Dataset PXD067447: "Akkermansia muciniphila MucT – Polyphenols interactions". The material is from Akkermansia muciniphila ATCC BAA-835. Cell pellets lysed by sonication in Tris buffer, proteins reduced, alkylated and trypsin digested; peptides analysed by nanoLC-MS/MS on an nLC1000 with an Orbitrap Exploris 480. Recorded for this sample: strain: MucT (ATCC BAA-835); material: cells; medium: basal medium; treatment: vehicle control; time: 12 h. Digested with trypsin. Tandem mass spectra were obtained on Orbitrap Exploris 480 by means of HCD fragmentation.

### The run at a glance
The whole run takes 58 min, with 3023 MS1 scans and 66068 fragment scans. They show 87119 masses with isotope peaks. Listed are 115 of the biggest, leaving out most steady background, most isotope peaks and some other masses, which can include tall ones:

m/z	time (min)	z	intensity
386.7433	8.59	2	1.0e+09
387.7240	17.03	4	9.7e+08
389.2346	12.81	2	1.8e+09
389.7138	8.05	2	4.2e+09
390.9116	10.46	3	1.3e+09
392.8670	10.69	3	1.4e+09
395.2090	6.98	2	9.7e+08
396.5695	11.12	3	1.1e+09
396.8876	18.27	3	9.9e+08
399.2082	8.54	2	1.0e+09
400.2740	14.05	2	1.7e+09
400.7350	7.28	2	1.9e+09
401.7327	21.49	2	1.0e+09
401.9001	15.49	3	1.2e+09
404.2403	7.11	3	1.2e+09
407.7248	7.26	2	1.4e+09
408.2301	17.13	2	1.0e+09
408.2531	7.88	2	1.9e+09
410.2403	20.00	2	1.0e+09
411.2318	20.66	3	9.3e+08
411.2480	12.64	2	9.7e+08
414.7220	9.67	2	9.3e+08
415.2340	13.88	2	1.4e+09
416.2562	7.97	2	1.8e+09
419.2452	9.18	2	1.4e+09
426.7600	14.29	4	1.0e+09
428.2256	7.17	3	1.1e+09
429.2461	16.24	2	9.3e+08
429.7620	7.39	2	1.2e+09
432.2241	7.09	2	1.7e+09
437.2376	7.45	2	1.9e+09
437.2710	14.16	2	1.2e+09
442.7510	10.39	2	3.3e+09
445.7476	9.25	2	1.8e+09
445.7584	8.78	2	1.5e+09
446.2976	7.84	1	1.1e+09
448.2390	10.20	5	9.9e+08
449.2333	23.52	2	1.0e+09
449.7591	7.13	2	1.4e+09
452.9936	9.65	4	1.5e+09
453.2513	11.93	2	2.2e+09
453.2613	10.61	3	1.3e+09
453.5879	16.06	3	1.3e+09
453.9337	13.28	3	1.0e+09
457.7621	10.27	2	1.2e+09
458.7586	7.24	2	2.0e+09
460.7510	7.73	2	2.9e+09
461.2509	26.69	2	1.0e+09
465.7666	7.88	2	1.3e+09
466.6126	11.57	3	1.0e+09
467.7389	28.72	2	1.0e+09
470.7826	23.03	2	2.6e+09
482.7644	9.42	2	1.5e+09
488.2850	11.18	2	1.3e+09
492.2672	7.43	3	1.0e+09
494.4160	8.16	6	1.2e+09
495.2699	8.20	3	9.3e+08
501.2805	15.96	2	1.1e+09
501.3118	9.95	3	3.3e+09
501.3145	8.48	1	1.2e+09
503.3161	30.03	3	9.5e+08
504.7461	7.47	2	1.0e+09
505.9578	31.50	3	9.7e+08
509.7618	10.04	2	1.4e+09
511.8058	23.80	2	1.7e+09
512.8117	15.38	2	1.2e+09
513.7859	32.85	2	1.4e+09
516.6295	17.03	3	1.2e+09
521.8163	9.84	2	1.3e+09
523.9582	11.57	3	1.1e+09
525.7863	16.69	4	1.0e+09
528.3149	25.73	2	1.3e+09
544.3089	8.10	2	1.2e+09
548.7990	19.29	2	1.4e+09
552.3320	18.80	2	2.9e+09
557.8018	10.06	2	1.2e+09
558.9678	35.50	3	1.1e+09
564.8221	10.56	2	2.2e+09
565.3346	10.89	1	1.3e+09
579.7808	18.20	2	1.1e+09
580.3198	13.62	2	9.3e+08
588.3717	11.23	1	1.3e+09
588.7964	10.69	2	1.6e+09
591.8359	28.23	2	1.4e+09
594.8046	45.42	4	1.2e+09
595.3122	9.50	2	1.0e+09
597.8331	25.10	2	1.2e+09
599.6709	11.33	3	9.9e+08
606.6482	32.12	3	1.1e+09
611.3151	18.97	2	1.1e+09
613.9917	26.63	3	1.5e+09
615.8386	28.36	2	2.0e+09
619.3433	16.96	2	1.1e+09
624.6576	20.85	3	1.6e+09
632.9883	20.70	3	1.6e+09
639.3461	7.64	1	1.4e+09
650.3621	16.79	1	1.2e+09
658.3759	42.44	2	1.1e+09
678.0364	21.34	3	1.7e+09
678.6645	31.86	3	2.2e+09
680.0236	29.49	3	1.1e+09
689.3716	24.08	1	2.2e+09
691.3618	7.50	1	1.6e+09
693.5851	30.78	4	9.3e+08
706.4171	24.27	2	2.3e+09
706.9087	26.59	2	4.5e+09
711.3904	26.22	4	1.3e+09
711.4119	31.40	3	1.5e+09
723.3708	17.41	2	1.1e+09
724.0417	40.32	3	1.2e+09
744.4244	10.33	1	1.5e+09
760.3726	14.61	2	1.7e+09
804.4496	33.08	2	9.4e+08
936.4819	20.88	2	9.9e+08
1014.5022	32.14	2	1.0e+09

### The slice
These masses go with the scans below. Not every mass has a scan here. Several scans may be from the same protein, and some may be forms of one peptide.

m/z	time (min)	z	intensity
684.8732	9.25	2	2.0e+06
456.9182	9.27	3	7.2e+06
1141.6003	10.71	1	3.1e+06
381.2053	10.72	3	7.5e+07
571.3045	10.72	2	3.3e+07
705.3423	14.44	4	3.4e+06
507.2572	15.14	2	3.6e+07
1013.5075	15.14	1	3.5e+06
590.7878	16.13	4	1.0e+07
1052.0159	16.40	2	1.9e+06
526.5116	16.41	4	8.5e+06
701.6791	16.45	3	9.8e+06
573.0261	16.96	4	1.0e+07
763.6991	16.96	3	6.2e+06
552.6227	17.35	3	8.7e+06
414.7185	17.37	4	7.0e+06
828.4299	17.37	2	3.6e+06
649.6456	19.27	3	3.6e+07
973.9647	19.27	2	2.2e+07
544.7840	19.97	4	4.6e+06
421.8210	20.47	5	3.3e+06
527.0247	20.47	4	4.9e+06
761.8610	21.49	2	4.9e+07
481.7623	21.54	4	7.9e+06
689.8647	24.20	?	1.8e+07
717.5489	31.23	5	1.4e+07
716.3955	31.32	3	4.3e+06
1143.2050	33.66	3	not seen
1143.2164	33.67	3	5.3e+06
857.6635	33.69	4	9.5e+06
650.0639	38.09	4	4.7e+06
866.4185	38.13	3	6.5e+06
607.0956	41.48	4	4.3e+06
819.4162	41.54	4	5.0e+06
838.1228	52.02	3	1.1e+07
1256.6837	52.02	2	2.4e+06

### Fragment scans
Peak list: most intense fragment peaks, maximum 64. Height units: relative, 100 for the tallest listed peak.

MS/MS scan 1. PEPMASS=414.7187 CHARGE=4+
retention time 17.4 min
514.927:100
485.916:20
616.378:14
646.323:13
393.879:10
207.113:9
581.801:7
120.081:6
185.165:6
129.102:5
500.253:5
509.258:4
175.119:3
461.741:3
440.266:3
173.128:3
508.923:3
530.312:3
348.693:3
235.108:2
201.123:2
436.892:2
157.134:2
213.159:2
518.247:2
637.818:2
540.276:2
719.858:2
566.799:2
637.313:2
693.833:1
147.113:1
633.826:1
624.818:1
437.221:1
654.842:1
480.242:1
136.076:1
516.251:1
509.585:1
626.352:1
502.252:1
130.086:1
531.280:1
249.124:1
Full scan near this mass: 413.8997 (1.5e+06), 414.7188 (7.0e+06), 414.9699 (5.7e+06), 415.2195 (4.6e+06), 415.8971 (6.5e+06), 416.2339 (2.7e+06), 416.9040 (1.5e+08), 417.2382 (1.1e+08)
Explained peaks: 175.12 is y1 +R | 540.28 is y4 +YTT | 348.69 is y5 2+ +R | 461.74 is y7 2+ +PE | 393.88 is y9 3+ +TR | 654.84 is y10 2+ +E | 436.89 is y10 3+ | 485.92 is y11 3+ +F | 514.93 is y12 3+ +S | 201.12 is b2 +IS | 531.28 is y8-NH3 2+ | 581.80 is y9-NH3 2+ | 646.32 is y10-NH3 2+ | 719.86 is y11-NH3 2+ | 173.13 is a2 | 207.11 is internal SF-CO | 235.11 is internal SF | 120.08 is imm F | 136.08 is imm Y
Assignment: ISFETRPERYTTR
Reliability: 0.99

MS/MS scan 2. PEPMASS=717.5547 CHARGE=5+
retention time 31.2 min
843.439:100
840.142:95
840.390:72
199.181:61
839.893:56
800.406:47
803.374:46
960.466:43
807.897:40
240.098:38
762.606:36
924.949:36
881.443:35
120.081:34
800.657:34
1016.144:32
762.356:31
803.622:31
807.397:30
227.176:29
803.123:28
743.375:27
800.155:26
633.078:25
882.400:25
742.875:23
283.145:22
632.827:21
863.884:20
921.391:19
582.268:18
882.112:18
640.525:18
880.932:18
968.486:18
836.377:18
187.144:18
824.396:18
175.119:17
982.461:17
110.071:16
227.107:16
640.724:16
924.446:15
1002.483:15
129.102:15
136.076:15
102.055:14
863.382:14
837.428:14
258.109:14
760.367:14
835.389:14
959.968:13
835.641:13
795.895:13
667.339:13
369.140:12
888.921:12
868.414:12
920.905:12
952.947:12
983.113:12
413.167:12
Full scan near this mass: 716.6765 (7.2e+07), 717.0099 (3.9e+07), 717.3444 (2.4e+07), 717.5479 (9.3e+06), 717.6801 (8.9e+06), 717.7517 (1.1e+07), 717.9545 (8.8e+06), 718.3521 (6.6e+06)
Explained peaks: 175.12 is y1 +R | 667.34 is y11 2+ | 760.37 is y13 2+ +AD | 795.90 is y14 2+ +A | 824.40 is y15 2+ +G | 888.92 is y16 2+ +E | 952.95 is y17 2+ +Q | 1002.48 is y18 2+ +V | 843.44 is y23 3+ | 258.11 is b2 +EQ | 240.10 is b2-H2O | 369.14 is b3-H2O | 959.97 is b18-H2O 2+ | 960.47 is b18-NH3 2+ | 102.06 is a1 | 413.17 is internal PEAD | 120.08 is imm F
Assignment: EQEPEADASVPSIKVVQEGAADFSEDAAREPRR
Reliability: 0.90

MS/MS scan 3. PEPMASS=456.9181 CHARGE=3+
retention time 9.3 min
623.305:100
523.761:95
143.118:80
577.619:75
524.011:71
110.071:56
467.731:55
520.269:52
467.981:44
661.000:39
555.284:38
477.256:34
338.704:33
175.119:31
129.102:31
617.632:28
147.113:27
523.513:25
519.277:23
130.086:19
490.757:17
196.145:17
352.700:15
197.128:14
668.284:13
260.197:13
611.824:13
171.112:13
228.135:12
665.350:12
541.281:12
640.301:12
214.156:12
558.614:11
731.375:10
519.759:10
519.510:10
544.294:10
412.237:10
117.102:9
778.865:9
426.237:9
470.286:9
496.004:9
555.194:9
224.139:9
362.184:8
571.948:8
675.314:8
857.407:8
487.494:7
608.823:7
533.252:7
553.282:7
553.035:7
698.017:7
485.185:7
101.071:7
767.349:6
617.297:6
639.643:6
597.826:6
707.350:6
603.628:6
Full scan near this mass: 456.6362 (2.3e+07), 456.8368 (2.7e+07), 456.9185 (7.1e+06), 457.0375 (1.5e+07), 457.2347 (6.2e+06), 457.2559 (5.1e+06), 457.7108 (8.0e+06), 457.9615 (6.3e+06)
Explained peaks: 147.11 is y1 +K | 260.20 is y2 +L | 665.35 is y5 +FEE | 470.29 is b4 | 352.70 is b6 2+ +PH | 426.24 is b7 2+ +F | 490.76 is b8 2+ +E | 555.28 is b9 2+ +E | 611.82 is b10 2+ +L | 129.10 is y1-H2O | 130.09 is y1-NH3 | 110.07 is imm H
Assignment: ARKNPHFEELK
Reliability: 0.99

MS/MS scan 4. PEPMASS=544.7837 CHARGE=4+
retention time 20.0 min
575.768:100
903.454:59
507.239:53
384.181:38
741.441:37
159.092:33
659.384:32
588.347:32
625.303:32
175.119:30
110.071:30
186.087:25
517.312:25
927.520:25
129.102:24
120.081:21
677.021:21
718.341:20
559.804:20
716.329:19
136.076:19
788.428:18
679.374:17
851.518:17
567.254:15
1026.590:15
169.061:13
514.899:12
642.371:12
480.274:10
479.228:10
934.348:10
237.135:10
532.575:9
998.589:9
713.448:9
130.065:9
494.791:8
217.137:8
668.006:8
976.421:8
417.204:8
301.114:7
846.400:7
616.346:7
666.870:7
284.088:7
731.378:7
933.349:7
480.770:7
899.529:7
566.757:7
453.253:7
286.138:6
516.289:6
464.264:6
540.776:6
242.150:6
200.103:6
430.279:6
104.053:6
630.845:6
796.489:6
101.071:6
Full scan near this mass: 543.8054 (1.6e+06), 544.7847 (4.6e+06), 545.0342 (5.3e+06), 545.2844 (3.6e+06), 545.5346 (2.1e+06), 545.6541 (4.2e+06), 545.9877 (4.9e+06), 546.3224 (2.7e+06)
Explained peaks: 175.12 is y1 +R | 507.24 is y8 2+ | 575.77 is y9 2+ +H | 384.18 is y9 3+ | 625.30 is y10 2+ +V | 417.20 is y10 3+ | 718.34 is y11 2+ +W | 479.23 is y11 3+ | 677.02 is y17 3+ | 642.37 is b6 | 741.44 is b7 +V | 927.52 is b8 +W | 464.26 is b8 2+ | 1026.59 is b9 +V | 668.01 is b17 3+ | 567.25 is y9-NH3 2+ | 713.45 is a7 | 899.53 is a8 | 998.59 is a9 | 186.09 is internal GQ | 200.10 is internal QA | 237.14 is internal VH | 101.07 is imm Q | 110.07 is imm H | 120.08 is imm F | 159.09 is imm W
Assignment: FGLRPAVWVHGQAC[Propionamide]RHDR
Reliability: 0.35

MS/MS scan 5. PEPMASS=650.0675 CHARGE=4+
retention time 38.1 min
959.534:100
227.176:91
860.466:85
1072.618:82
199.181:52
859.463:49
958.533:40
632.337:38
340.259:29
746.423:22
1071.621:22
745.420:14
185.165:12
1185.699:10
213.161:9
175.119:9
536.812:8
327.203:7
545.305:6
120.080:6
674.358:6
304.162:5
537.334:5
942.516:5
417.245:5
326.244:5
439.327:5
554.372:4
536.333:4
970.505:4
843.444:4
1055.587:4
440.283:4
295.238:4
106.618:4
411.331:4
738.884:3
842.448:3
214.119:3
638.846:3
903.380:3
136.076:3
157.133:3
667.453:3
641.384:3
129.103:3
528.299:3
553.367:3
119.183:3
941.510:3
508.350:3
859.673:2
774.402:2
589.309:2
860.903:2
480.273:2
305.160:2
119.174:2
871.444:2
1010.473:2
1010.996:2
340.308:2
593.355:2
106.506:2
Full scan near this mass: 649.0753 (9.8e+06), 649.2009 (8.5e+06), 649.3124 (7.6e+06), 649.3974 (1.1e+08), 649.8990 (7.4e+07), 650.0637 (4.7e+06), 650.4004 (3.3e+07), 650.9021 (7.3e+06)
Explained peaks: 175.12 is y1 +R | 589.31 is y9 2+ | 638.85 is y10 2+ +V | 674.36 is y11 2+ +A | 738.88 is y12 2+ +E | 774.40 is y13 2+ +A | 903.38 is b8 | 120.08 is imm F | 136.08 is imm Y
Assignment: KPDNDFDAFAEAVYVPQDMIRR
Reliability: 0.90
Further peaks fit a co-eluting peptide: ILIVNLSQLER, 2+, precursor 649.40. Ions: 227.18 is b2 | 304.16 is y2 | 340.26 is b3 | 417.25 is y3 | 439.33 is b4 | 545.31 is y4 | 553.37 is b5 | 632.34 is y5 | 745.42 is y6 | 859.46 is y7 | 958.53 is y8 | 1071.62 is y9

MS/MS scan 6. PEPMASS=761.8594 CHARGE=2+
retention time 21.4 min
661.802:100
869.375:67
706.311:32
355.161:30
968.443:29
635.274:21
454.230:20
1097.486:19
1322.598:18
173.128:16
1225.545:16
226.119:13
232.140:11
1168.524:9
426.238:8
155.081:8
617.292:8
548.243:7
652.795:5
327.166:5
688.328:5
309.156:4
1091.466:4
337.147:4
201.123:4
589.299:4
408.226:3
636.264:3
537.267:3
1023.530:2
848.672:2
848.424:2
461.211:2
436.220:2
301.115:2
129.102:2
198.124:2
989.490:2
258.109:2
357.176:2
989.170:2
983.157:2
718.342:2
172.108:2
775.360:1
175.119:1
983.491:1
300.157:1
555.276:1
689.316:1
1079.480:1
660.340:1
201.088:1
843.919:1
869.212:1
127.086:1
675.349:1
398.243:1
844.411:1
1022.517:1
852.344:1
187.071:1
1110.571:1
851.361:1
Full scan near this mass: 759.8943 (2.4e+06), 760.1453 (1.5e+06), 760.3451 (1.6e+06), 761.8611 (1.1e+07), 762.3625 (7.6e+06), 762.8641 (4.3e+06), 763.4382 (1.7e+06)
Explained peaks: 175.12 is y1 +R | 232.14 is y2 +G | 461.21 is y4 +ND | 548.24 is y5 +S | 635.27 is y6 +S | 706.31 is y7 +A | 869.38 is y8 +Y | 968.44 is y9 +V | 1097.49 is y10 +E | 1168.52 is y11 +A | 1225.55 is y12 +G | 1322.60 is y13 +P | 661.80 is y13 2+ | 718.34 is y14 2+ +L | 201.12 is b2 +SL | 426.24 is b5 +PGA | 555.28 is b6 +E | 851.36 is y8-H2O | 852.34 is y8-NH3 | 1079.48 is y10-H2O | 652.80 is y13-H2O 2+ | 408.23 is b5-H2O | 537.27 is b6-H2O | 173.13 is a2 | 398.24 is a5 | 127.09 is internal PG-CO | 155.08 is internal PG | 201.09 is internal AE | 226.12 is internal PGA | 258.11 is internal GAE | 300.16 is internal AEV | 355.16 is internal PGAE | 357.18 is internal GAEV | 454.23 is internal PGAEV | 617.29 is internal PGAEVY
Assignment: SLPGAEVYASSNDGR
Reliability: 0.99

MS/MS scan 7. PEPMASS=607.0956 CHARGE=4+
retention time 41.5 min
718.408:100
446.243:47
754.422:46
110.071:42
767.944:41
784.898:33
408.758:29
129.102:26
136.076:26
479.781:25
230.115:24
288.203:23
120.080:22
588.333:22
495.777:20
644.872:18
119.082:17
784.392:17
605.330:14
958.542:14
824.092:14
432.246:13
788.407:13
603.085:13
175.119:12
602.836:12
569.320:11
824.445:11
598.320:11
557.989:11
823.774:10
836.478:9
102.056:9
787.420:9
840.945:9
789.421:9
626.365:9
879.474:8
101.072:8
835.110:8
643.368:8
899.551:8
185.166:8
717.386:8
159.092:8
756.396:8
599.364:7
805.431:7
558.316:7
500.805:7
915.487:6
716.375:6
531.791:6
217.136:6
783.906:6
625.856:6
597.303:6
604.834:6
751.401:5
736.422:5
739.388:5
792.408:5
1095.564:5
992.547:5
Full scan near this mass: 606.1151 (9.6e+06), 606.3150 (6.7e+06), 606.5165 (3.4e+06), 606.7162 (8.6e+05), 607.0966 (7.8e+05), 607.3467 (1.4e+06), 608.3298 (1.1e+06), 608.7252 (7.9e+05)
Explained peaks: 175.12 is y1 +R | 408.76 is y7 2+ | 531.79 is y9 2+ +MD | 588.33 is y10 2+ +L | 644.87 is y11 2+ +L | 718.41 is y12 2+ +F | 767.94 is y13 2+ +V | 836.48 is y14 2+ +H | 557.99 is y14 3+ | 643.37 is y17 3+ +AGQ | 626.37 is b6 | 754.42 is b7 +Q | 446.24 is b8 2+ +H | 495.78 is b9 2+ +V | 569.32 is b10 2+ +F | 625.86 is b11 2+ +L | 805.43 is b14 2+ +LMD | 599.36 is y5-NH3 | 736.42 is b7-H2O | 602.84 is precursor-NH3 4+ | 101.07 is imm Q | 102.06 is imm E | 110.07 is imm H | 120.08 is imm F | 603.09 is precursor-NH3 4+ isotope
Assignment: RLVEAGQHVFLLMDSITRLAR
Reliability: 0.99

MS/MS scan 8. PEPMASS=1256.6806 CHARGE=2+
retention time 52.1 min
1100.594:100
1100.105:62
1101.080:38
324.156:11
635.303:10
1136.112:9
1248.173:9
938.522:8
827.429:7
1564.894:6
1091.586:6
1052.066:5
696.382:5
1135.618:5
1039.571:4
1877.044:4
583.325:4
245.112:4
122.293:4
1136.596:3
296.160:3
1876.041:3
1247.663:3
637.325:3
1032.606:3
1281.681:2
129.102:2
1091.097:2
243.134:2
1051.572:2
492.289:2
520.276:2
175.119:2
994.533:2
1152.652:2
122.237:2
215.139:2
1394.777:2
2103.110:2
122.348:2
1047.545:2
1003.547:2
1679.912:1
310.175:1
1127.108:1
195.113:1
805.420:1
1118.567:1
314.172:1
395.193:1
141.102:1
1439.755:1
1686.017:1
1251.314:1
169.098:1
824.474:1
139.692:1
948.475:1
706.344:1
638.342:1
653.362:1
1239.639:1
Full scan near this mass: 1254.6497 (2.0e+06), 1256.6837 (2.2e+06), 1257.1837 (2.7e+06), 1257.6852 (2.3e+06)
Explained peaks: 175.12 is y1 +R | 492.29 is y4 +GFL | 696.38 is y6 +GF | 824.47 is y7 +K | 938.52 is y8 +N | 1039.57 is y9 +T | 1152.65 is y10 +I | 1281.68 is y11 +E | 1394.78 is y12 +L | 1564.89 is y14 +GL | 1679.91 is y15 +D | 1876.04 is y17 +PV | 1051.57 is y19 2+ +PE | 1100.11 is y20 2+ +P | 1135.62 is y21 2+ +A | 243.13 is b2 +EL | 314.17 is b3 +A | 637.33 is b6 +PPE | 948.48 is b9 +PVD | 1118.57 is b11 +GL | 994.53 is y18-NH3 2+ | 1091.10 is y20-H2O 2+ | 1091.59 is y20-NH3 2+ | 1127.11 is y21-NH3 2+ | 296.16 is b3-H2O | 215.14 is a2 | 1247.66 is precursor-H2O 2+ | 1248.17 is precursor-NH3 2+ | 324.16 is internal PPE | 395.19 is internal APPE | 520.28 is internal PPEPV | 635.30 is internal PPEPVD | 1052.07 is y19 2+ isotope | 1136.11 is y21 2+ isotope | 1877.04 is y17 isotope
Assignment: ELAPPEPVDGLLEITNKGFGFLR
Reliability: 0.99

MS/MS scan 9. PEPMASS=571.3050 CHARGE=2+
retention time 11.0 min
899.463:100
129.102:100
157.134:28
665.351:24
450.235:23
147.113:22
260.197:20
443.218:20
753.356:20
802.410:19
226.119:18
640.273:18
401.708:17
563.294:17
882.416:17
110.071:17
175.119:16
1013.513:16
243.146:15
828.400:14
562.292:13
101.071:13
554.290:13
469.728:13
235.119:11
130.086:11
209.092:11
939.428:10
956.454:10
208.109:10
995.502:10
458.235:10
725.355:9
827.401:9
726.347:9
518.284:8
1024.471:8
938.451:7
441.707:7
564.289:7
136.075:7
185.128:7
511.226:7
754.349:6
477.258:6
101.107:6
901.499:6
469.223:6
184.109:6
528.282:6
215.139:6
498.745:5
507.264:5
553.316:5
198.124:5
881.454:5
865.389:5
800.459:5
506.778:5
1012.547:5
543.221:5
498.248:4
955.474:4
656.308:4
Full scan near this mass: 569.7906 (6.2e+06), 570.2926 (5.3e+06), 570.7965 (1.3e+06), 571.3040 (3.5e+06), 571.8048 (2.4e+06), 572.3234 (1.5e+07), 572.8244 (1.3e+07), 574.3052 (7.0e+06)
Against scan 3, the neutral mass is about 227.14 Da lighter. The peaks in common include that scan's y1, y2 and y5. Shifted by that mass, divided by the ion's charge: scan 3's b4 to 243.15 (b2 here), b9 2+ to 441.71 (b7 2+ here), b10 2+ to 498.25 (b8 2+ here).
Explained peaks: 147.11 is y1 +K | 260.20 is y2 +L | 518.28 is y4 +EE | 665.35 is y5 +F | 802.41 is y6 +H | 401.71 is y6 2+ | 899.46 is y7 +P | 450.24 is y7 2+ | 1013.51 is y8 +N | 507.26 is y8 2+ | 243.15 is b2 +KN | 477.26 is b4 +PH | 882.42 is b7 +FEE | 441.71 is b7 2+ | 995.50 is b8 +L | 498.25 is b8 2+ | 129.10 is y1-H2O | 130.09 is y1-NH3 | 881.45 is y7-H2O | 498.75 is y8-NH3 2+ | 226.12 is b2-NH3 | 865.39 is b7-NH3 | 101.11 is a1 | 562.29 is precursor-H2O 2+ | 235.12 is internal PH | 543.22 is internal HFEE | 640.27 is internal PHFEE | 753.36 is internal PHFEEL | 110.07 is imm H
Assignment: KNPHFEELK
Reliability: 0.99

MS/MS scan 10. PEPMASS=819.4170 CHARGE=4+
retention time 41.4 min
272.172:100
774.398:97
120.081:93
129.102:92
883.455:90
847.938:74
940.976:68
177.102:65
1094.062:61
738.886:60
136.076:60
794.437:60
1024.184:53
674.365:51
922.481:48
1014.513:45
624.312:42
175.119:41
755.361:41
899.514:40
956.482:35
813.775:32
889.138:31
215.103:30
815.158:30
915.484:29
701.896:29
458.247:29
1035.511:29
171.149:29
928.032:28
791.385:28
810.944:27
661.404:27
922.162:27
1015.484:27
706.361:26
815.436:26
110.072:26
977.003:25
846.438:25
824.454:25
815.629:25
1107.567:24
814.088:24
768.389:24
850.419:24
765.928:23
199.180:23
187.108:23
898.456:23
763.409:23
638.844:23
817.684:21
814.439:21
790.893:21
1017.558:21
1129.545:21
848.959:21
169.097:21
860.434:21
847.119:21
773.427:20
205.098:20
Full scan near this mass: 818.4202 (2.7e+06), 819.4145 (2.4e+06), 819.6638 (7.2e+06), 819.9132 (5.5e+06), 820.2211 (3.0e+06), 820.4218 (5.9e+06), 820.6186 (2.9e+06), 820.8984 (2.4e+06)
Compared with scan 5, this peptide measures about 677.40 Da heavier. The peaks in common include that scan's y1, y10 2+, y11 2+, y12 2+ and y13 2+.
Explained peaks: 175.12 is y1 +R | 915.48 is y7 | 458.25 is y7 2+ | 638.84 is y10 2+ +VYV | 674.37 is y11 2+ +A | 738.89 is y12 2+ +E | 774.40 is y13 2+ +A | 847.94 is y14 2+ +F | 883.46 is y15 2+ +A | 940.98 is y16 2+ +D | 1014.51 is y17 2+ +F | 791.39 is y20 3+ +DND | 1024.18 is y26 3+ | 768.39 is y26 4+ | 205.10 is b2 +GF | 624.31 is b11 2+ | 755.36 is b13 2+ +FD | 790.89 is b14 2+ +A | 898.46 is y7-NH3 | 177.10 is a2 | 815.16 is precursor-NH3 4+ | 120.08 is imm F | 136.08 is imm Y
Assignment: GFGFLRKPDNDFDAFAEAVYVPQDMIRR
Reliability: 0.90

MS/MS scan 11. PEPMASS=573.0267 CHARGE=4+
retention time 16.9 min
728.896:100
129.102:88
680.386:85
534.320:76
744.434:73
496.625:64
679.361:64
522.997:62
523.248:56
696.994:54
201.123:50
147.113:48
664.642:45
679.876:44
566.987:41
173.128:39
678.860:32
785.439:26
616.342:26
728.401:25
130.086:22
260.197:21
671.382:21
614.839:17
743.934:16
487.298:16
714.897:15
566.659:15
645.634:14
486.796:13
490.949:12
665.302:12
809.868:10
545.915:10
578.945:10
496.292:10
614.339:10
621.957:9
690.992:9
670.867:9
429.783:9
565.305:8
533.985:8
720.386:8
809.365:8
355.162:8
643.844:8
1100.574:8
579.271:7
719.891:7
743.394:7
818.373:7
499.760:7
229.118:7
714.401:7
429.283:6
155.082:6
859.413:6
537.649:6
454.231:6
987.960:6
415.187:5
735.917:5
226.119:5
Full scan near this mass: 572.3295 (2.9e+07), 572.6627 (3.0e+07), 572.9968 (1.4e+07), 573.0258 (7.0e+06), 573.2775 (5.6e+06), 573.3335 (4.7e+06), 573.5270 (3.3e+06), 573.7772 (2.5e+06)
Explained peaks: 415.19 is y3 +HCR | 499.76 is y8 2+ | 818.37 is y14 2+ | 545.92 is y14 3+ | 578.95 is y15 3+ +V | 621.96 is y16 3+ +E | 645.63 is y17 3+ +A | 664.64 is y18 3+ +G | 696.99 is y19 3+ +P | 523.00 is y19 4+ | 201.12 is b2 +SL | 809.37 is y14-H2O 2+ | 809.87 is y14-NH3 2+ | 173.13 is a2 | 523.25 is y19 4+ isotope
Assignment: SLPGAEVYASSNDGRVRDHCR
Reliability: 0.90

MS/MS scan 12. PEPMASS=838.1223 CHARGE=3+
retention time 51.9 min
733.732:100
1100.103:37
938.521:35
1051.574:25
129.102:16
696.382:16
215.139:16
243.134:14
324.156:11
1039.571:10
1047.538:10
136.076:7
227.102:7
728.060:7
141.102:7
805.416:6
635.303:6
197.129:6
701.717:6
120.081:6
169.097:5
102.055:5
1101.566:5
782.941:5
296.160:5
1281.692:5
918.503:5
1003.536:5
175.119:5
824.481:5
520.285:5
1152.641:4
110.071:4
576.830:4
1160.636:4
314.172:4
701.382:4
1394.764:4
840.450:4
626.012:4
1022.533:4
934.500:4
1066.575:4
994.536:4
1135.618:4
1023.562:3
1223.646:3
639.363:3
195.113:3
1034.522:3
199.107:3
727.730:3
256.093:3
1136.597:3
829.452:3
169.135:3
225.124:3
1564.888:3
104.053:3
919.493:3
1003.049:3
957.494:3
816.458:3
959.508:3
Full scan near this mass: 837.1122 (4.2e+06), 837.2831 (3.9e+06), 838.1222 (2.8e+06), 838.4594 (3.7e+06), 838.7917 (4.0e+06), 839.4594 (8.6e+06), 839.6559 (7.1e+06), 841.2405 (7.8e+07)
Same neutral mass as scan 8, in a different charge state and at about the same time. Shared peaks include scan 8's y9, y10, y11, y12, y14, y19 2+, y20 2+ and y21 2+.
Explained peaks: 175.12 is y1 +R | 639.36 is y5 | 696.38 is y6 +G | 824.48 is y7 +K | 938.52 is y8 +N | 1039.57 is y9 +T | 520.29 is y9 2+ | 1152.64 is y10 +I | 576.83 is y10 2+ | 1281.69 is y11 +E | 1394.76 is y12 +L | 1564.89 is y14 +GL | 782.94 is y14 2+ | 840.45 is y15 2+ +D | 1003.05 is y18 2+ +EPV | 1051.57 is y19 2+ +P | 1100.10 is y20 2+ +P | 733.73 is y20 3+ | 1135.62 is y21 2+ +A | 243.13 is b2 +EL | 314.17 is b3 +A | 1022.53 is y9-NH3 | 994.54 is y18-NH3 2+ | 225.12 is b2-H2O | 296.16 is b3-H2O | 1160.64 is b22-H2O 2+ | 102.06 is a1 | 215.14 is a2 | 141.10 is internal AP-CO | 169.10 is internal AP | 169.14 is internal PV-CO | 195.11 is internal PP | 197.13 is internal PV | 199.11 is internal PE-CO | 227.10 is internal PE | 324.16 is internal PPE | 635.30 is internal PPEPVD | 120.08 is imm F
Assignment: ELAPPEPVDGLLEITNKGFGFLR
Reliability: 0.99

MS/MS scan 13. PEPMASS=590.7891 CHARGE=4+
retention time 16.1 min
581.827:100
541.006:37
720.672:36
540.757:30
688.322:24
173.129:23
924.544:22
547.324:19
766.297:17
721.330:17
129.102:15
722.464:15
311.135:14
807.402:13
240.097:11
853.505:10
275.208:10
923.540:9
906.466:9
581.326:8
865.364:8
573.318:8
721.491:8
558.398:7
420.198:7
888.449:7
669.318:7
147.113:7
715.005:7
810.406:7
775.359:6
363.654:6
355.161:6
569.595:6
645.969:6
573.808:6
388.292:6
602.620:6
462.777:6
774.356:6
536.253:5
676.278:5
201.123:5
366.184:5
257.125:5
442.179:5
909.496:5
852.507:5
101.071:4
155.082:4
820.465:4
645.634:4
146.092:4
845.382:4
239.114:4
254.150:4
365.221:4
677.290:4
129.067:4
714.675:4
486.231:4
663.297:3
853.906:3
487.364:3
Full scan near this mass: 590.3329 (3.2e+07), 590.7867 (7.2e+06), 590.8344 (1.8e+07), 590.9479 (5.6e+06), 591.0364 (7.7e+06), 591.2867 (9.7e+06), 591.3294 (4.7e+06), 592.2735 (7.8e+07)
Explained peaks: -
Assignment: no reliable match

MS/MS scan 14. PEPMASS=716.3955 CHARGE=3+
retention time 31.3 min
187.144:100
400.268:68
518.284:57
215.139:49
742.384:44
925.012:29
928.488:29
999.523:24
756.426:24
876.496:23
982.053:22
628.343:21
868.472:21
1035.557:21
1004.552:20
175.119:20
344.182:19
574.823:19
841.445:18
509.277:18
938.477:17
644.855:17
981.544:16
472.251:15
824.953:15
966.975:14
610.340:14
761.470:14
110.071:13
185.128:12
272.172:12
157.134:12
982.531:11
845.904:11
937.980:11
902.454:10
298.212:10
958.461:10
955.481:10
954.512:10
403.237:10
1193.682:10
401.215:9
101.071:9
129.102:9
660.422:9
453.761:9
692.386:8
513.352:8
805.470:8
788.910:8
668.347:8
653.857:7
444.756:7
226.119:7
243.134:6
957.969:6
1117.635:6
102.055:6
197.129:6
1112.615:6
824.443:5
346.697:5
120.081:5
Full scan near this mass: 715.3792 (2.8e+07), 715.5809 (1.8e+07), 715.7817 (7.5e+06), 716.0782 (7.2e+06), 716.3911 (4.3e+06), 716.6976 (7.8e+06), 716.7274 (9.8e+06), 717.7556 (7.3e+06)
Explained peaks: 175.12 is y1 +R | 401.22 is y3 +PE | 472.25 is y4 +A | 628.34 is y6 +GV | 742.38 is y7 +N | 841.45 is y8 +V | 928.49 is y9 +S | 999.52 is y10 +A | 1112.62 is y11 +I | 692.39 is b6 | 346.70 is b6 2+ | 805.47 is b7 +L | 403.24 is b7 2+ | 453.76 is b8 2+ +T | 1035.56 is b9 +E | 518.28 is b9 2+ | 574.82 is b10 2+ +I | 610.34 is b11 2+ +A | 653.86 is b12 2+ +S | 444.76 is b8-H2O 2+ | 509.28 is b9-H2O 2+ | 644.86 is b12-H2O 2+ | 102.06 is imm E | 110.07 is imm H
Assignment: HDRGILLTEIASVNGVAPER
Reliability: 0.99
Further peaks fit a co-eluting peptide: TLELDDNDNLQDTFIPKR, 3+, precursor 716.36. Ions: 215.14 is b2 | 344.18 is b3 | 400.27 is y3 | 513.35 is y4 | 660.42 is y5 | 761.47 is y6 | 876.50 is y7 | 1004.55 is y8 | 1117.64 is y9

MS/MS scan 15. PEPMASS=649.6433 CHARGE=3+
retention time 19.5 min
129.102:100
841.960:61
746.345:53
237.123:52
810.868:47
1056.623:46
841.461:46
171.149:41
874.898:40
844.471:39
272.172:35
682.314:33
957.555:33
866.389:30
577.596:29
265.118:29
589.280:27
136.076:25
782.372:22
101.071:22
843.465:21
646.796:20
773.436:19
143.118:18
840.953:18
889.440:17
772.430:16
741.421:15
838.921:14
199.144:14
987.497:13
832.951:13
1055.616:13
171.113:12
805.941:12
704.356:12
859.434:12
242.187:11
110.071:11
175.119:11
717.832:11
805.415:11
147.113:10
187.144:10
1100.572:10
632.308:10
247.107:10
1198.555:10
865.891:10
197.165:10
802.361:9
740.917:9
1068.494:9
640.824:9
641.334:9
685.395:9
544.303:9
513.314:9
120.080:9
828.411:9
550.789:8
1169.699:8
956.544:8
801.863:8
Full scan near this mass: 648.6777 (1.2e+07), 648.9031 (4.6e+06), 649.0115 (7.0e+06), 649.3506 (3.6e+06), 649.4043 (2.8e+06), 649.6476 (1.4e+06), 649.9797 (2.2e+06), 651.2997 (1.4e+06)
Explained peaks: 175.12 is y1 +R | 272.17 is y2 +P | 589.28 is y10 2+ | 646.80 is y11 2+ +D | 682.31 is y12 2+ +A | 717.83 is y13 2+ +A | 746.35 is y14 2+ +G | 810.87 is y15 2+ +E | 874.90 is y16 2+ +Q | 199.14 is b2 +VV | 801.86 is y15-H2O 2+ | 802.36 is y15-NH3 2+ | 865.89 is y16-H2O 2+ | 866.39 is y16-NH3 2+ | 171.15 is a2 | 101.07 is imm Q | 120.08 is imm F
Assignment: VVQEGAADFSEDAAREPR
Reliability: 0.99
Further peaks fit a co-eluting peptide: KIVIASTAPQIR, 2+, precursor 648.90. Ions: 242.19 is b2 | 513.31 is y4 | 685.40 is y6 | 772.43 is y7 | 843.47 is y8 | 1055.62 is y10

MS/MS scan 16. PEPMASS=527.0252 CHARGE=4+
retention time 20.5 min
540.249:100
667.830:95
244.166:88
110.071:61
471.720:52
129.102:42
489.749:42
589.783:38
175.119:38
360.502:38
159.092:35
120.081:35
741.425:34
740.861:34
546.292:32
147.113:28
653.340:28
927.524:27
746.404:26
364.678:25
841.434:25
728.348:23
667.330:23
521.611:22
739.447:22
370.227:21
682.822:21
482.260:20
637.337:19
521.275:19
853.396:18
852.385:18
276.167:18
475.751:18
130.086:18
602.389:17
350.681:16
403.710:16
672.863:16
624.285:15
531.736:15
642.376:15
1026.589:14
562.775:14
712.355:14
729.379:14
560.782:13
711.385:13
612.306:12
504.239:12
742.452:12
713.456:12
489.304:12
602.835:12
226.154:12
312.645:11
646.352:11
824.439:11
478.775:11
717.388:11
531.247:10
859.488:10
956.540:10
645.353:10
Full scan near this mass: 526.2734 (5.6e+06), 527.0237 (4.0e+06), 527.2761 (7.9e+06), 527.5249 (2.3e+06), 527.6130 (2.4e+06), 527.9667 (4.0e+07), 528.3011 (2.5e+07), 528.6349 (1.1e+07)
Explained peaks: 175.12 is y1 +R | 471.72 is y8 2+ | 540.25 is y9 2+ +H | 360.50 is y9 3+ | 589.78 is y10 2+ +V | 682.82 is y11 2+ +W | 653.34 is y17 3+ | 642.38 is b6 | 927.52 is b8 +VW | 1026.59 is b9 +V | 531.25 is y9-H2O 2+ | 531.74 is y9-NH3 2+ | 110.07 is imm H | 120.08 is imm F | 159.09 is imm W
Assignment: FGLRPAVWVHGQACRHDR
Reliability: 0.90
Further peaks fit a co-eluting peptide: NREHSPLTDELIR, 3+, precursor 527.28. Ions: 624.29 is b5 | 645.35 is y5 | 746.40 is y6 | 859.49 is y7 | 956.54 is y8

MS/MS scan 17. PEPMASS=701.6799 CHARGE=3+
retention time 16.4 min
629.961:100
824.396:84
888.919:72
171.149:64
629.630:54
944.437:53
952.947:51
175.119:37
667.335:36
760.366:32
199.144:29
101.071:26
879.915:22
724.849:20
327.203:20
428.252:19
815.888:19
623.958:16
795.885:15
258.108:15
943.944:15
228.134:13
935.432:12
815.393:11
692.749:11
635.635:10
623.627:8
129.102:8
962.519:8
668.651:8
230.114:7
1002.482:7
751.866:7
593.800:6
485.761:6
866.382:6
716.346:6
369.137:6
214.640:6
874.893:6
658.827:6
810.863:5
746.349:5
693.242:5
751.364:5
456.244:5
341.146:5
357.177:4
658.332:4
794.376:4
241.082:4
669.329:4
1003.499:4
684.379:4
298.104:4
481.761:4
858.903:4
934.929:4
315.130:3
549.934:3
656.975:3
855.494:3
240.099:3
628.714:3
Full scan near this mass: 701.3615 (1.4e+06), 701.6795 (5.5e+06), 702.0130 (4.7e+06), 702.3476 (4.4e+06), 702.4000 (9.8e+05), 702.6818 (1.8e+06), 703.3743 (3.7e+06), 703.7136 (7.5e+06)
Against scan 15, this peptide measures about 156.11 Da heavier. The peaks in common include scan 15's b2 and y1. Moved by the same mass, divided by the ion's charge: scan 15's y10 2+ to 667.34 (y11 2+ here), y11 2+ to 724.85 (y12 2+ here), y12 2+ to 760.37 (y13 2+ here), y13 2+ to 795.89 (y14 2+ here), y14 2+ to 824.40 (y15 2+ here).
Explained peaks: 175.12 is y1 +R | 214.64 is y3 2+ +PR | 855.49 is y7 | 428.25 is y7 2+ | 485.76 is y8 2+ +D | 593.80 is y10 2+ +SE | 667.34 is y11 2+ +F | 724.85 is y12 2+ +D | 760.37 is y13 2+ +A | 795.89 is y14 2+ +A | 824.40 is y15 2+ +G | 888.92 is y16 2+ +E | 952.95 is y17 2+ +Q | 635.64 is y17 3+ | 1002.48 is y18 2+ +V | 668.65 is y18 3+ | 199.14 is b2 +VV | 327.20 is b3 +Q | 456.24 is b4 +E | 658.33 is y11-H2O 2+ | 658.83 is y11-NH3 2+ | 751.36 is y13-H2O 2+ | 815.39 is y15-H2O 2+ | 815.89 is y15-NH3 2+ | 879.92 is y16-H2O 2+ | 943.94 is y17-H2O 2+ | 944.44 is y17-NH3 2+ | 171.15 is a2 | 228.13 is internal VQ | 230.11 is internal QE-CO | 240.10 is internal QE-H2O | 258.11 is internal QE | 315.13 is internal QEG | 357.18 is internal VQE | 101.07 is imm Q | 751.87 is y13-H2O 2+ isotope
Assignment: VVQEGAADFSEDAAREPRR
Reliability: 0.99

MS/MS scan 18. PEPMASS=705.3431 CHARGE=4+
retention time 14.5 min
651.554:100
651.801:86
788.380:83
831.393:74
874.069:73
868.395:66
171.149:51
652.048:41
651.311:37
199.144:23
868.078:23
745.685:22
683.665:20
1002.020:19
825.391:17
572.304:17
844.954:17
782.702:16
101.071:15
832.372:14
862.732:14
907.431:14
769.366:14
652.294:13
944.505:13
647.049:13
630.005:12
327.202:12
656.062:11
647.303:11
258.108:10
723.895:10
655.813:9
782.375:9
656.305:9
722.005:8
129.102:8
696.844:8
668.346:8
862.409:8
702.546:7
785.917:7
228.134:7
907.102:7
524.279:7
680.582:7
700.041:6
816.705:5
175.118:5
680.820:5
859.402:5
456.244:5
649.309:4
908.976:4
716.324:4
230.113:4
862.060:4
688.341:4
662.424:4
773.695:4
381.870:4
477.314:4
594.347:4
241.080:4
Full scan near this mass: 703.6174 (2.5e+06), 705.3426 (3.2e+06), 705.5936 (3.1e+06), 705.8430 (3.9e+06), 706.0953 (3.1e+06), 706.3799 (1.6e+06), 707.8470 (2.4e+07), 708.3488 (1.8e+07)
Against scan 17, this peptide measures about 715.33 Da heavier. Shared peaks include that scan's b2, b3, b4 and y1. Moved by the same mass, divided by the ion's charge: scan 17's y3 2+ to 572.30 (y9 2+ here), y7 2+ to 785.92 (y13 2+ here), y17 3+ to 874.07 (y23 3+ here), y18 3+ to 907.10 (y24 3+ here).
Explained peaks: 175.12 is y1 +R | 572.30 is y9 2+ | 381.87 is y9 3+ | 785.92 is y13 2+ | 524.28 is y13 3+ | 683.67 is y17 3+ | 722.01 is y18 3+ +D | 745.69 is y19 3+ +A | 769.37 is y20 3+ +A | 788.38 is y21 3+ +G | 831.39 is y22 3+ +E | 874.07 is y23 3+ +Q | 907.10 is y24 3+ +V | 199.14 is b2 +VV | 327.20 is b3 +Q | 456.24 is b4 +E | 716.32 is y6-H2O | 171.15 is a2 | 258.11 is internal EGA | 101.07 is imm Q | 907.43 is y24 3+ isotope
Assignment: VVQEGAADFSEDAAREPRRTNESQR
Reliability: 0.90

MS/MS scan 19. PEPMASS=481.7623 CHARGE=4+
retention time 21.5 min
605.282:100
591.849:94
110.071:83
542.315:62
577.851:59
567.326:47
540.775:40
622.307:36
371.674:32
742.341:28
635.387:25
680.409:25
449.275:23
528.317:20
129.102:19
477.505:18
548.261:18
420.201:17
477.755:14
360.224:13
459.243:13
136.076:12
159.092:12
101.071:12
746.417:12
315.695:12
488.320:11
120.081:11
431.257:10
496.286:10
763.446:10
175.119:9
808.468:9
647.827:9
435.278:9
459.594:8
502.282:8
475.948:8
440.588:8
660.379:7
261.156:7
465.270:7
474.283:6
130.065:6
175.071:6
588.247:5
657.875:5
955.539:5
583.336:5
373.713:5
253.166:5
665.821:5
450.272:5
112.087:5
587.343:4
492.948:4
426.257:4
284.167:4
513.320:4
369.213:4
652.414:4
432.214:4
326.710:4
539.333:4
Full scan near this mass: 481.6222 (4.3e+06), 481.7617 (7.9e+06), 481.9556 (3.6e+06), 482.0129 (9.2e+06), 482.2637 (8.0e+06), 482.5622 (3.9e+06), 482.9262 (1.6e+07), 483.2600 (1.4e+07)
Explained peaks: 175.12 is y1 +R | 420.20 is y3 +AC[Propionamide] | 548.26 is y4 +Q | 605.28 is y5 +G | 742.34 is y6 +H | 371.67 is y6 2+ | 647.83 is y11 2+ | 474.28 is b4 | 315.70 is b5 2+ +R | 449.28 is b8 2+ +PAV | 542.32 is b9 2+ +W | 591.85 is b10 2+ +V | 660.38 is b11 2+ +H | 440.59 is b11 3+ | 459.59 is b12 3+ +G | 502.28 is b13 3+ +Q | 583.34 is b10-NH3 2+ | 477.51 is precursor-NH3 4+ | 101.07 is imm Q | 110.07 is imm H | 112.09 is imm R-NH3 | 120.08 is imm F | 159.09 is imm W | 477.76 is precursor-NH3 4+ isotope
Assignment: RFGLRPAVWVHGQAC[Propionamide]R
Reliability: 0.75

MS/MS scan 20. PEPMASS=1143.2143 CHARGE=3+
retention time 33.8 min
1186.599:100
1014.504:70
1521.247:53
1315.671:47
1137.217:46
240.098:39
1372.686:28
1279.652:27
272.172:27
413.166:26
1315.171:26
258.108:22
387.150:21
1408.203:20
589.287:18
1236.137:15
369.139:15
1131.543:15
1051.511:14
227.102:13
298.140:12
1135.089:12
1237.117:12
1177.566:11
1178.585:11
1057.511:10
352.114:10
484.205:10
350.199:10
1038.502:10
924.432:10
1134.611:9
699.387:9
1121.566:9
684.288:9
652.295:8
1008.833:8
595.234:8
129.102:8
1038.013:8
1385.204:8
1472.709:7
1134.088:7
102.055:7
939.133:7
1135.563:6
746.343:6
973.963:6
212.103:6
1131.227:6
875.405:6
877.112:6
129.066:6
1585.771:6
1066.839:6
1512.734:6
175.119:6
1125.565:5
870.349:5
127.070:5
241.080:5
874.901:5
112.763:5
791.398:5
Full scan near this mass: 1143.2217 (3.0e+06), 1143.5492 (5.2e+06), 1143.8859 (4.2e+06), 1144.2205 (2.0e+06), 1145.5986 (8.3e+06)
Against scan 2, this peptide measures about 156.12 Da lighter. The peaks in common include scan 2's b2 and y1. Shifted by that mass, divided by the ion's charge: scan 2's y11 2+ to 589.29 (y10 2+ here), y15 2+ to 746.34 (y14 2+ here), y17 2+ to 874.90 (y16 2+ here), y18 2+ to 924.43 (y17 2+ here).
Explained peaks: 175.12 is y1 +R | 272.17 is y2 +P | 699.39 is y6 | 350.20 is y6 2+ | 1177.57 is y10 | 589.29 is y10 2+ | 746.34 is y14 2+ | 874.90 is y16 2+ +QE | 924.43 is y17 2+ +V | 973.96 is y18 2+ +V | 1038.01 is y19 2+ +K | 1186.60 is y22 2+ +PSI | 1236.14 is y23 2+ +V | 1279.65 is y24 2+ +S | 1315.17 is y25 2+ +A | 1372.69 is y26 2+ +D | 1408.20 is y27 2+ +A | 1472.71 is y28 2+ +E | 1521.25 is y29 2+ +P | 1014.50 is y29 3+ | 1585.77 is y30 2+ +E | 1057.51 is y30 3+ | 258.11 is b2 +EQ | 387.15 is b3 +E | 484.21 is b4 +P | 684.29 is b6 +EA | 870.35 is b8 +DA | 1512.73 is y29-NH3 2+ | 240.10 is b2-H2O | 241.08 is b2-NH3 | 369.14 is b3-H2O | 595.23 is b5-H2O | 102.06 is a1 | 1137.22 is precursor-H2O 3+ | 129.07 is internal GA | 227.10 is internal EP | 298.14 is internal PEA | 413.17 is internal PEAD | 875.41 is y16 2+ isotope | 1315.67 is y25 2+ isotope
Assignment: EQEPEADASVPSIKVVQEGAADFSEDAAREPR
Reliability: 0.99

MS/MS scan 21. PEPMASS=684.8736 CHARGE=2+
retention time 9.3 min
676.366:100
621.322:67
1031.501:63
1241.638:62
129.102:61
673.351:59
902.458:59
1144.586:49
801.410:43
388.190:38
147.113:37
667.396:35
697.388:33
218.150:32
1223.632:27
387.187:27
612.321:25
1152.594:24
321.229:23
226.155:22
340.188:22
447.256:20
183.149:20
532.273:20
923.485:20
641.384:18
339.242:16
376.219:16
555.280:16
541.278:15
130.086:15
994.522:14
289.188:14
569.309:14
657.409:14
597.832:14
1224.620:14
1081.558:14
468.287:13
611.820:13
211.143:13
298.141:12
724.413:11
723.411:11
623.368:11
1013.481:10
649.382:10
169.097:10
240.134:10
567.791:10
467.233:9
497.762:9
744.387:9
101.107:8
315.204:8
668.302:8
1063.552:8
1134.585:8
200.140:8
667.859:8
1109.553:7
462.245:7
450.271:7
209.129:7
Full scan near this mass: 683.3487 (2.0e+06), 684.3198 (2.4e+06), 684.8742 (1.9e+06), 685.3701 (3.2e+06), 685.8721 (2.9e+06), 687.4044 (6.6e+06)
Same neutral mass as scan 3, at another charge and at about the same time. Recurring here: that scan's b9 2+, b10 2+ and y1.
Explained peaks: 147.11 is y1 +K | 1109.55 is b9 | 555.28 is b9 2+ | 611.82 is b10 2+ +L | 129.10 is y1-H2O | 130.09 is y1-NH3 | 1081.56 is a9 | 676.37 is precursor-NH3 2+ | 101.11 is imm K
Assignment: ARKNPHFEELK
Reliability: 0.50
Other possibilities: AKRNPHFEELK (0.10)

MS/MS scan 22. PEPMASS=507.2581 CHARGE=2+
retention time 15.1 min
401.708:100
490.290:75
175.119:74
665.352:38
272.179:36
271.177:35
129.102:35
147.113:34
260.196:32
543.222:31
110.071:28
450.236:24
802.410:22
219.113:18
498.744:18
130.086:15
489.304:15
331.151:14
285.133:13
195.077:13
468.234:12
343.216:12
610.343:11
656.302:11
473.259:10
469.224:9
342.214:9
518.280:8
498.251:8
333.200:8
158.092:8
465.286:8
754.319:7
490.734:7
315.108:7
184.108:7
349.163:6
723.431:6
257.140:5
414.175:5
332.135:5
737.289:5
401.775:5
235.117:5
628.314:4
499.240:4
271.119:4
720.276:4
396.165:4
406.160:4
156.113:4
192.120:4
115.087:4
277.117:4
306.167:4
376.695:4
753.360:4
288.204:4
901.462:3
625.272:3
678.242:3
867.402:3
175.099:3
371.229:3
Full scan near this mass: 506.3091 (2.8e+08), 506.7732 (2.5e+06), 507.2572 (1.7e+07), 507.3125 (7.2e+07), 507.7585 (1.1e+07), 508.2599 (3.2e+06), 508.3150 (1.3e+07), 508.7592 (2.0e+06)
Compared with scan 9, this peptide measures about 128.09 Da lighter. Recurring here: that scan's y1, y2, y4, y5, y6, y6 2+ and y7 2+. Moved by the same mass: scan 9's b4 to 349.16 (b3 here), b7 to 754.32 (b6 here), b8 to 867.40 (b7 here).
Explained peaks: 147.11 is y1 +K | 260.20 is y2 +L | 518.28 is y4 +EE | 665.35 is y5 +F | 802.41 is y6 +H | 401.71 is y6 2+ | 450.24 is y7 2+ +P | 349.16 is b3 +NPH | 625.27 is b5 +FE | 754.32 is b6 +E | 867.40 is b7 +L | 129.10 is y1-H2O | 130.09 is y1-NH3 | 371.23 is y3-H2O | 195.08 is b2-NH3 | 331.15 is b3-H2O | 332.14 is b3-NH3 | 737.29 is b6-NH3 | 184.11 is a2 | 498.25 is precursor-H2O 2+ | 498.74 is precursor-NH3 2+ | 235.12 is internal PH | 257.14 is internal HF-CO | 277.12 is internal FE | 285.13 is internal HF | 396.17 is internal HFE-H2O | 406.16 is internal FEE | 414.18 is internal HFE | 543.22 is internal HFEE | 753.36 is internal PHFEEL | 110.07 is imm H
Assignment: NPHFEELK
Reliability: 0.99

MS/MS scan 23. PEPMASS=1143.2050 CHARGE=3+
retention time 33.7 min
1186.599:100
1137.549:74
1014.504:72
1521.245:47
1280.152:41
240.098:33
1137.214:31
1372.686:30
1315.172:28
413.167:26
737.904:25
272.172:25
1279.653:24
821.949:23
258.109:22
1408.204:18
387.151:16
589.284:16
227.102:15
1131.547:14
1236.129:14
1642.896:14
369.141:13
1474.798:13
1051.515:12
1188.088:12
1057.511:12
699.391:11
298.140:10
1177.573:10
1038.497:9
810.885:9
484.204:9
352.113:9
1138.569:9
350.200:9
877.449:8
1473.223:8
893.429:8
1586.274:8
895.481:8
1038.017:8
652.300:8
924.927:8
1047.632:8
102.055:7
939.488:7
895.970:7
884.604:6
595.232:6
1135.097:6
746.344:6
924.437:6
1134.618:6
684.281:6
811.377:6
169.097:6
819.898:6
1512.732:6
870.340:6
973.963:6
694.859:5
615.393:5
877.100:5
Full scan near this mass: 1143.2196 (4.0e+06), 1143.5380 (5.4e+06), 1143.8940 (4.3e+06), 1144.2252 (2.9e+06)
Same precursor as scan 20 and at about the same time. Recurring here: scan 20's y23 2+, y24 2+, y25 2+, y26 2+, y27 2+, y29 2+, y29 3+ and y30 3+.
Explained peaks: 272.17 is y2 +PR | 699.39 is y6 | 350.20 is y6 2+ | 1177.57 is y10 | 589.28 is y10 2+ | 746.34 is y14 2+ | 924.44 is y17 2+ +VQE | 973.96 is y18 2+ +V | 1038.02 is y19 2+ +K | 1186.60 is y22 2+ +PSI | 1236.13 is y23 2+ +V | 1279.65 is y24 2+ +S | 1315.17 is y25 2+ +A | 1372.69 is y26 2+ +D | 1408.20 is y27 2+ +A | 1521.25 is y29 2+ +PE | 1014.50 is y29 3+ | 1057.51 is y30 3+ +E | 258.11 is b2 +EQ | 387.15 is b3 +E | 484.20 is b4 +P | 684.28 is b6 +EA | 870.34 is b8 +DA | 1512.73 is y29-NH3 2+ | 240.10 is b2-H2O | 369.14 is b3-H2O | 595.23 is b5-H2O | 102.06 is a1 | 1137.21 is precursor-H2O 3+ | 1137.55 is precursor-NH3 3+ | 227.10 is internal EP | 298.14 is internal PEA | 413.17 is internal PEAD | 1280.15 is y24 2+ isotope
Assignment: EQEPEADASVPSIKVVQEGAADFSEDAAREPR
Reliability: 0.90
Further peaks fit a co-eluting peptide: APFISHKDIESYYSFPAPDNTYGIVVNVRK, 3+, precursor 1143.25. Ions: 169.10 is b2 | 615.39 is y5 | 1047.63 is y9 | 1474.80 is y13 | 1642.90 is y15

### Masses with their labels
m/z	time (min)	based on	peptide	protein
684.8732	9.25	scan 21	ARKNPHFEELK (uncertain)	rho, if the peptide is right
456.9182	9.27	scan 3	ARKNPHFEELK	rho
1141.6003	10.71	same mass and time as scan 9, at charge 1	KNPHFEELK	rho
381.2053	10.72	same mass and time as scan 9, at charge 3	KNPHFEELK	rho
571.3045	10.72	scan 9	KNPHFEELK	rho
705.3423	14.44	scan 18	VVQEGAADFSEDAAREPRRTNESQR	rho
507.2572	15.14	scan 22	NPHFEELK	rho
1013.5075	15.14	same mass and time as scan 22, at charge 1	NPHFEELK	rho
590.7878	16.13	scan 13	unknown	-
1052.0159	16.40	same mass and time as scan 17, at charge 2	VVQEGAADFSEDAAREPRR	rho
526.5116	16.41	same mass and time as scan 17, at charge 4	VVQEGAADFSEDAAREPRR	rho
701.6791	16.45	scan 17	VVQEGAADFSEDAAREPRR	rho
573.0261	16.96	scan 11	SLPGAEVYASSNDGRVRDHCR	rho
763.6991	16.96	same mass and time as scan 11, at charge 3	SLPGAEVYASSNDGRVRDHCR	rho
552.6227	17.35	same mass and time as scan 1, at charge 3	ISFETRPERYTTR	rho
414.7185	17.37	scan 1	ISFETRPERYTTR	rho
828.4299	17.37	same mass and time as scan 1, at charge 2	ISFETRPERYTTR	rho
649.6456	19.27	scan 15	VVQEGAADFSEDAAREPR	rho
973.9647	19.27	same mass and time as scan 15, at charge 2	VVQEGAADFSEDAAREPR	rho
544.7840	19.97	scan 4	FGLRPAVWVHGQAC[Propionamide]RHDR (only a guess)	rho, if the peptide is right
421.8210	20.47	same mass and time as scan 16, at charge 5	FGLRPAVWVHGQACRHDR	rho
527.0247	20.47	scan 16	FGLRPAVWVHGQACRHDR	rho
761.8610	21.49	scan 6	SLPGAEVYASSNDGR	rho
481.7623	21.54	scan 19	RFGLRPAVWVHGQAC[Propionamide]R (uncertain)	rho, if the peptide is right
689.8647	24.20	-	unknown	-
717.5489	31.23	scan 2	EQEPEADASVPSIKVVQEGAADFSEDAAREPRR	rho
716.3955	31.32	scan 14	HDRGILLTEIASVNGVAPER	rho
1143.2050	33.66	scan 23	EQEPEADASVPSIKVVQEGAADFSEDAAREPR	rho
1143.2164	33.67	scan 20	EQEPEADASVPSIKVVQEGAADFSEDAAREPR	rho
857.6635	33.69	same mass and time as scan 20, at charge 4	EQEPEADASVPSIKVVQEGAADFSEDAAREPR	rho
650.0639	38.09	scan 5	KPDNDFDAFAEAVYVPQDMIRR	rho
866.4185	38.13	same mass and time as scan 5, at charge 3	KPDNDFDAFAEAVYVPQDMIRR	rho
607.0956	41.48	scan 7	RLVEAGQHVFLLMDSITRLAR	rho
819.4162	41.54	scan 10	GFGFLRKPDNDFDAFAEAVYVPQDMIRR	rho
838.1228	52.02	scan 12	ELAPPEPVDGLLEITNKGFGFLR	rho
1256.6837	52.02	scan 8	ELAPPEPVDGLLEITNKGFGFLR	rho

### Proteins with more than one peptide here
- Scans 1, 2, 3, 5, 6, 7, 8, 9, 10, 11, 12, 14, 15, 16, 17, 18, 20, 22 and 23: 17 peptides of Transcription termination factor Rho (rho, B2UQ10). These scans cover residues 194-232, 287-377, 385-397, 460-480 and 491-511 of its 659 residues. Scans 4, 19 and 21 may belong here too.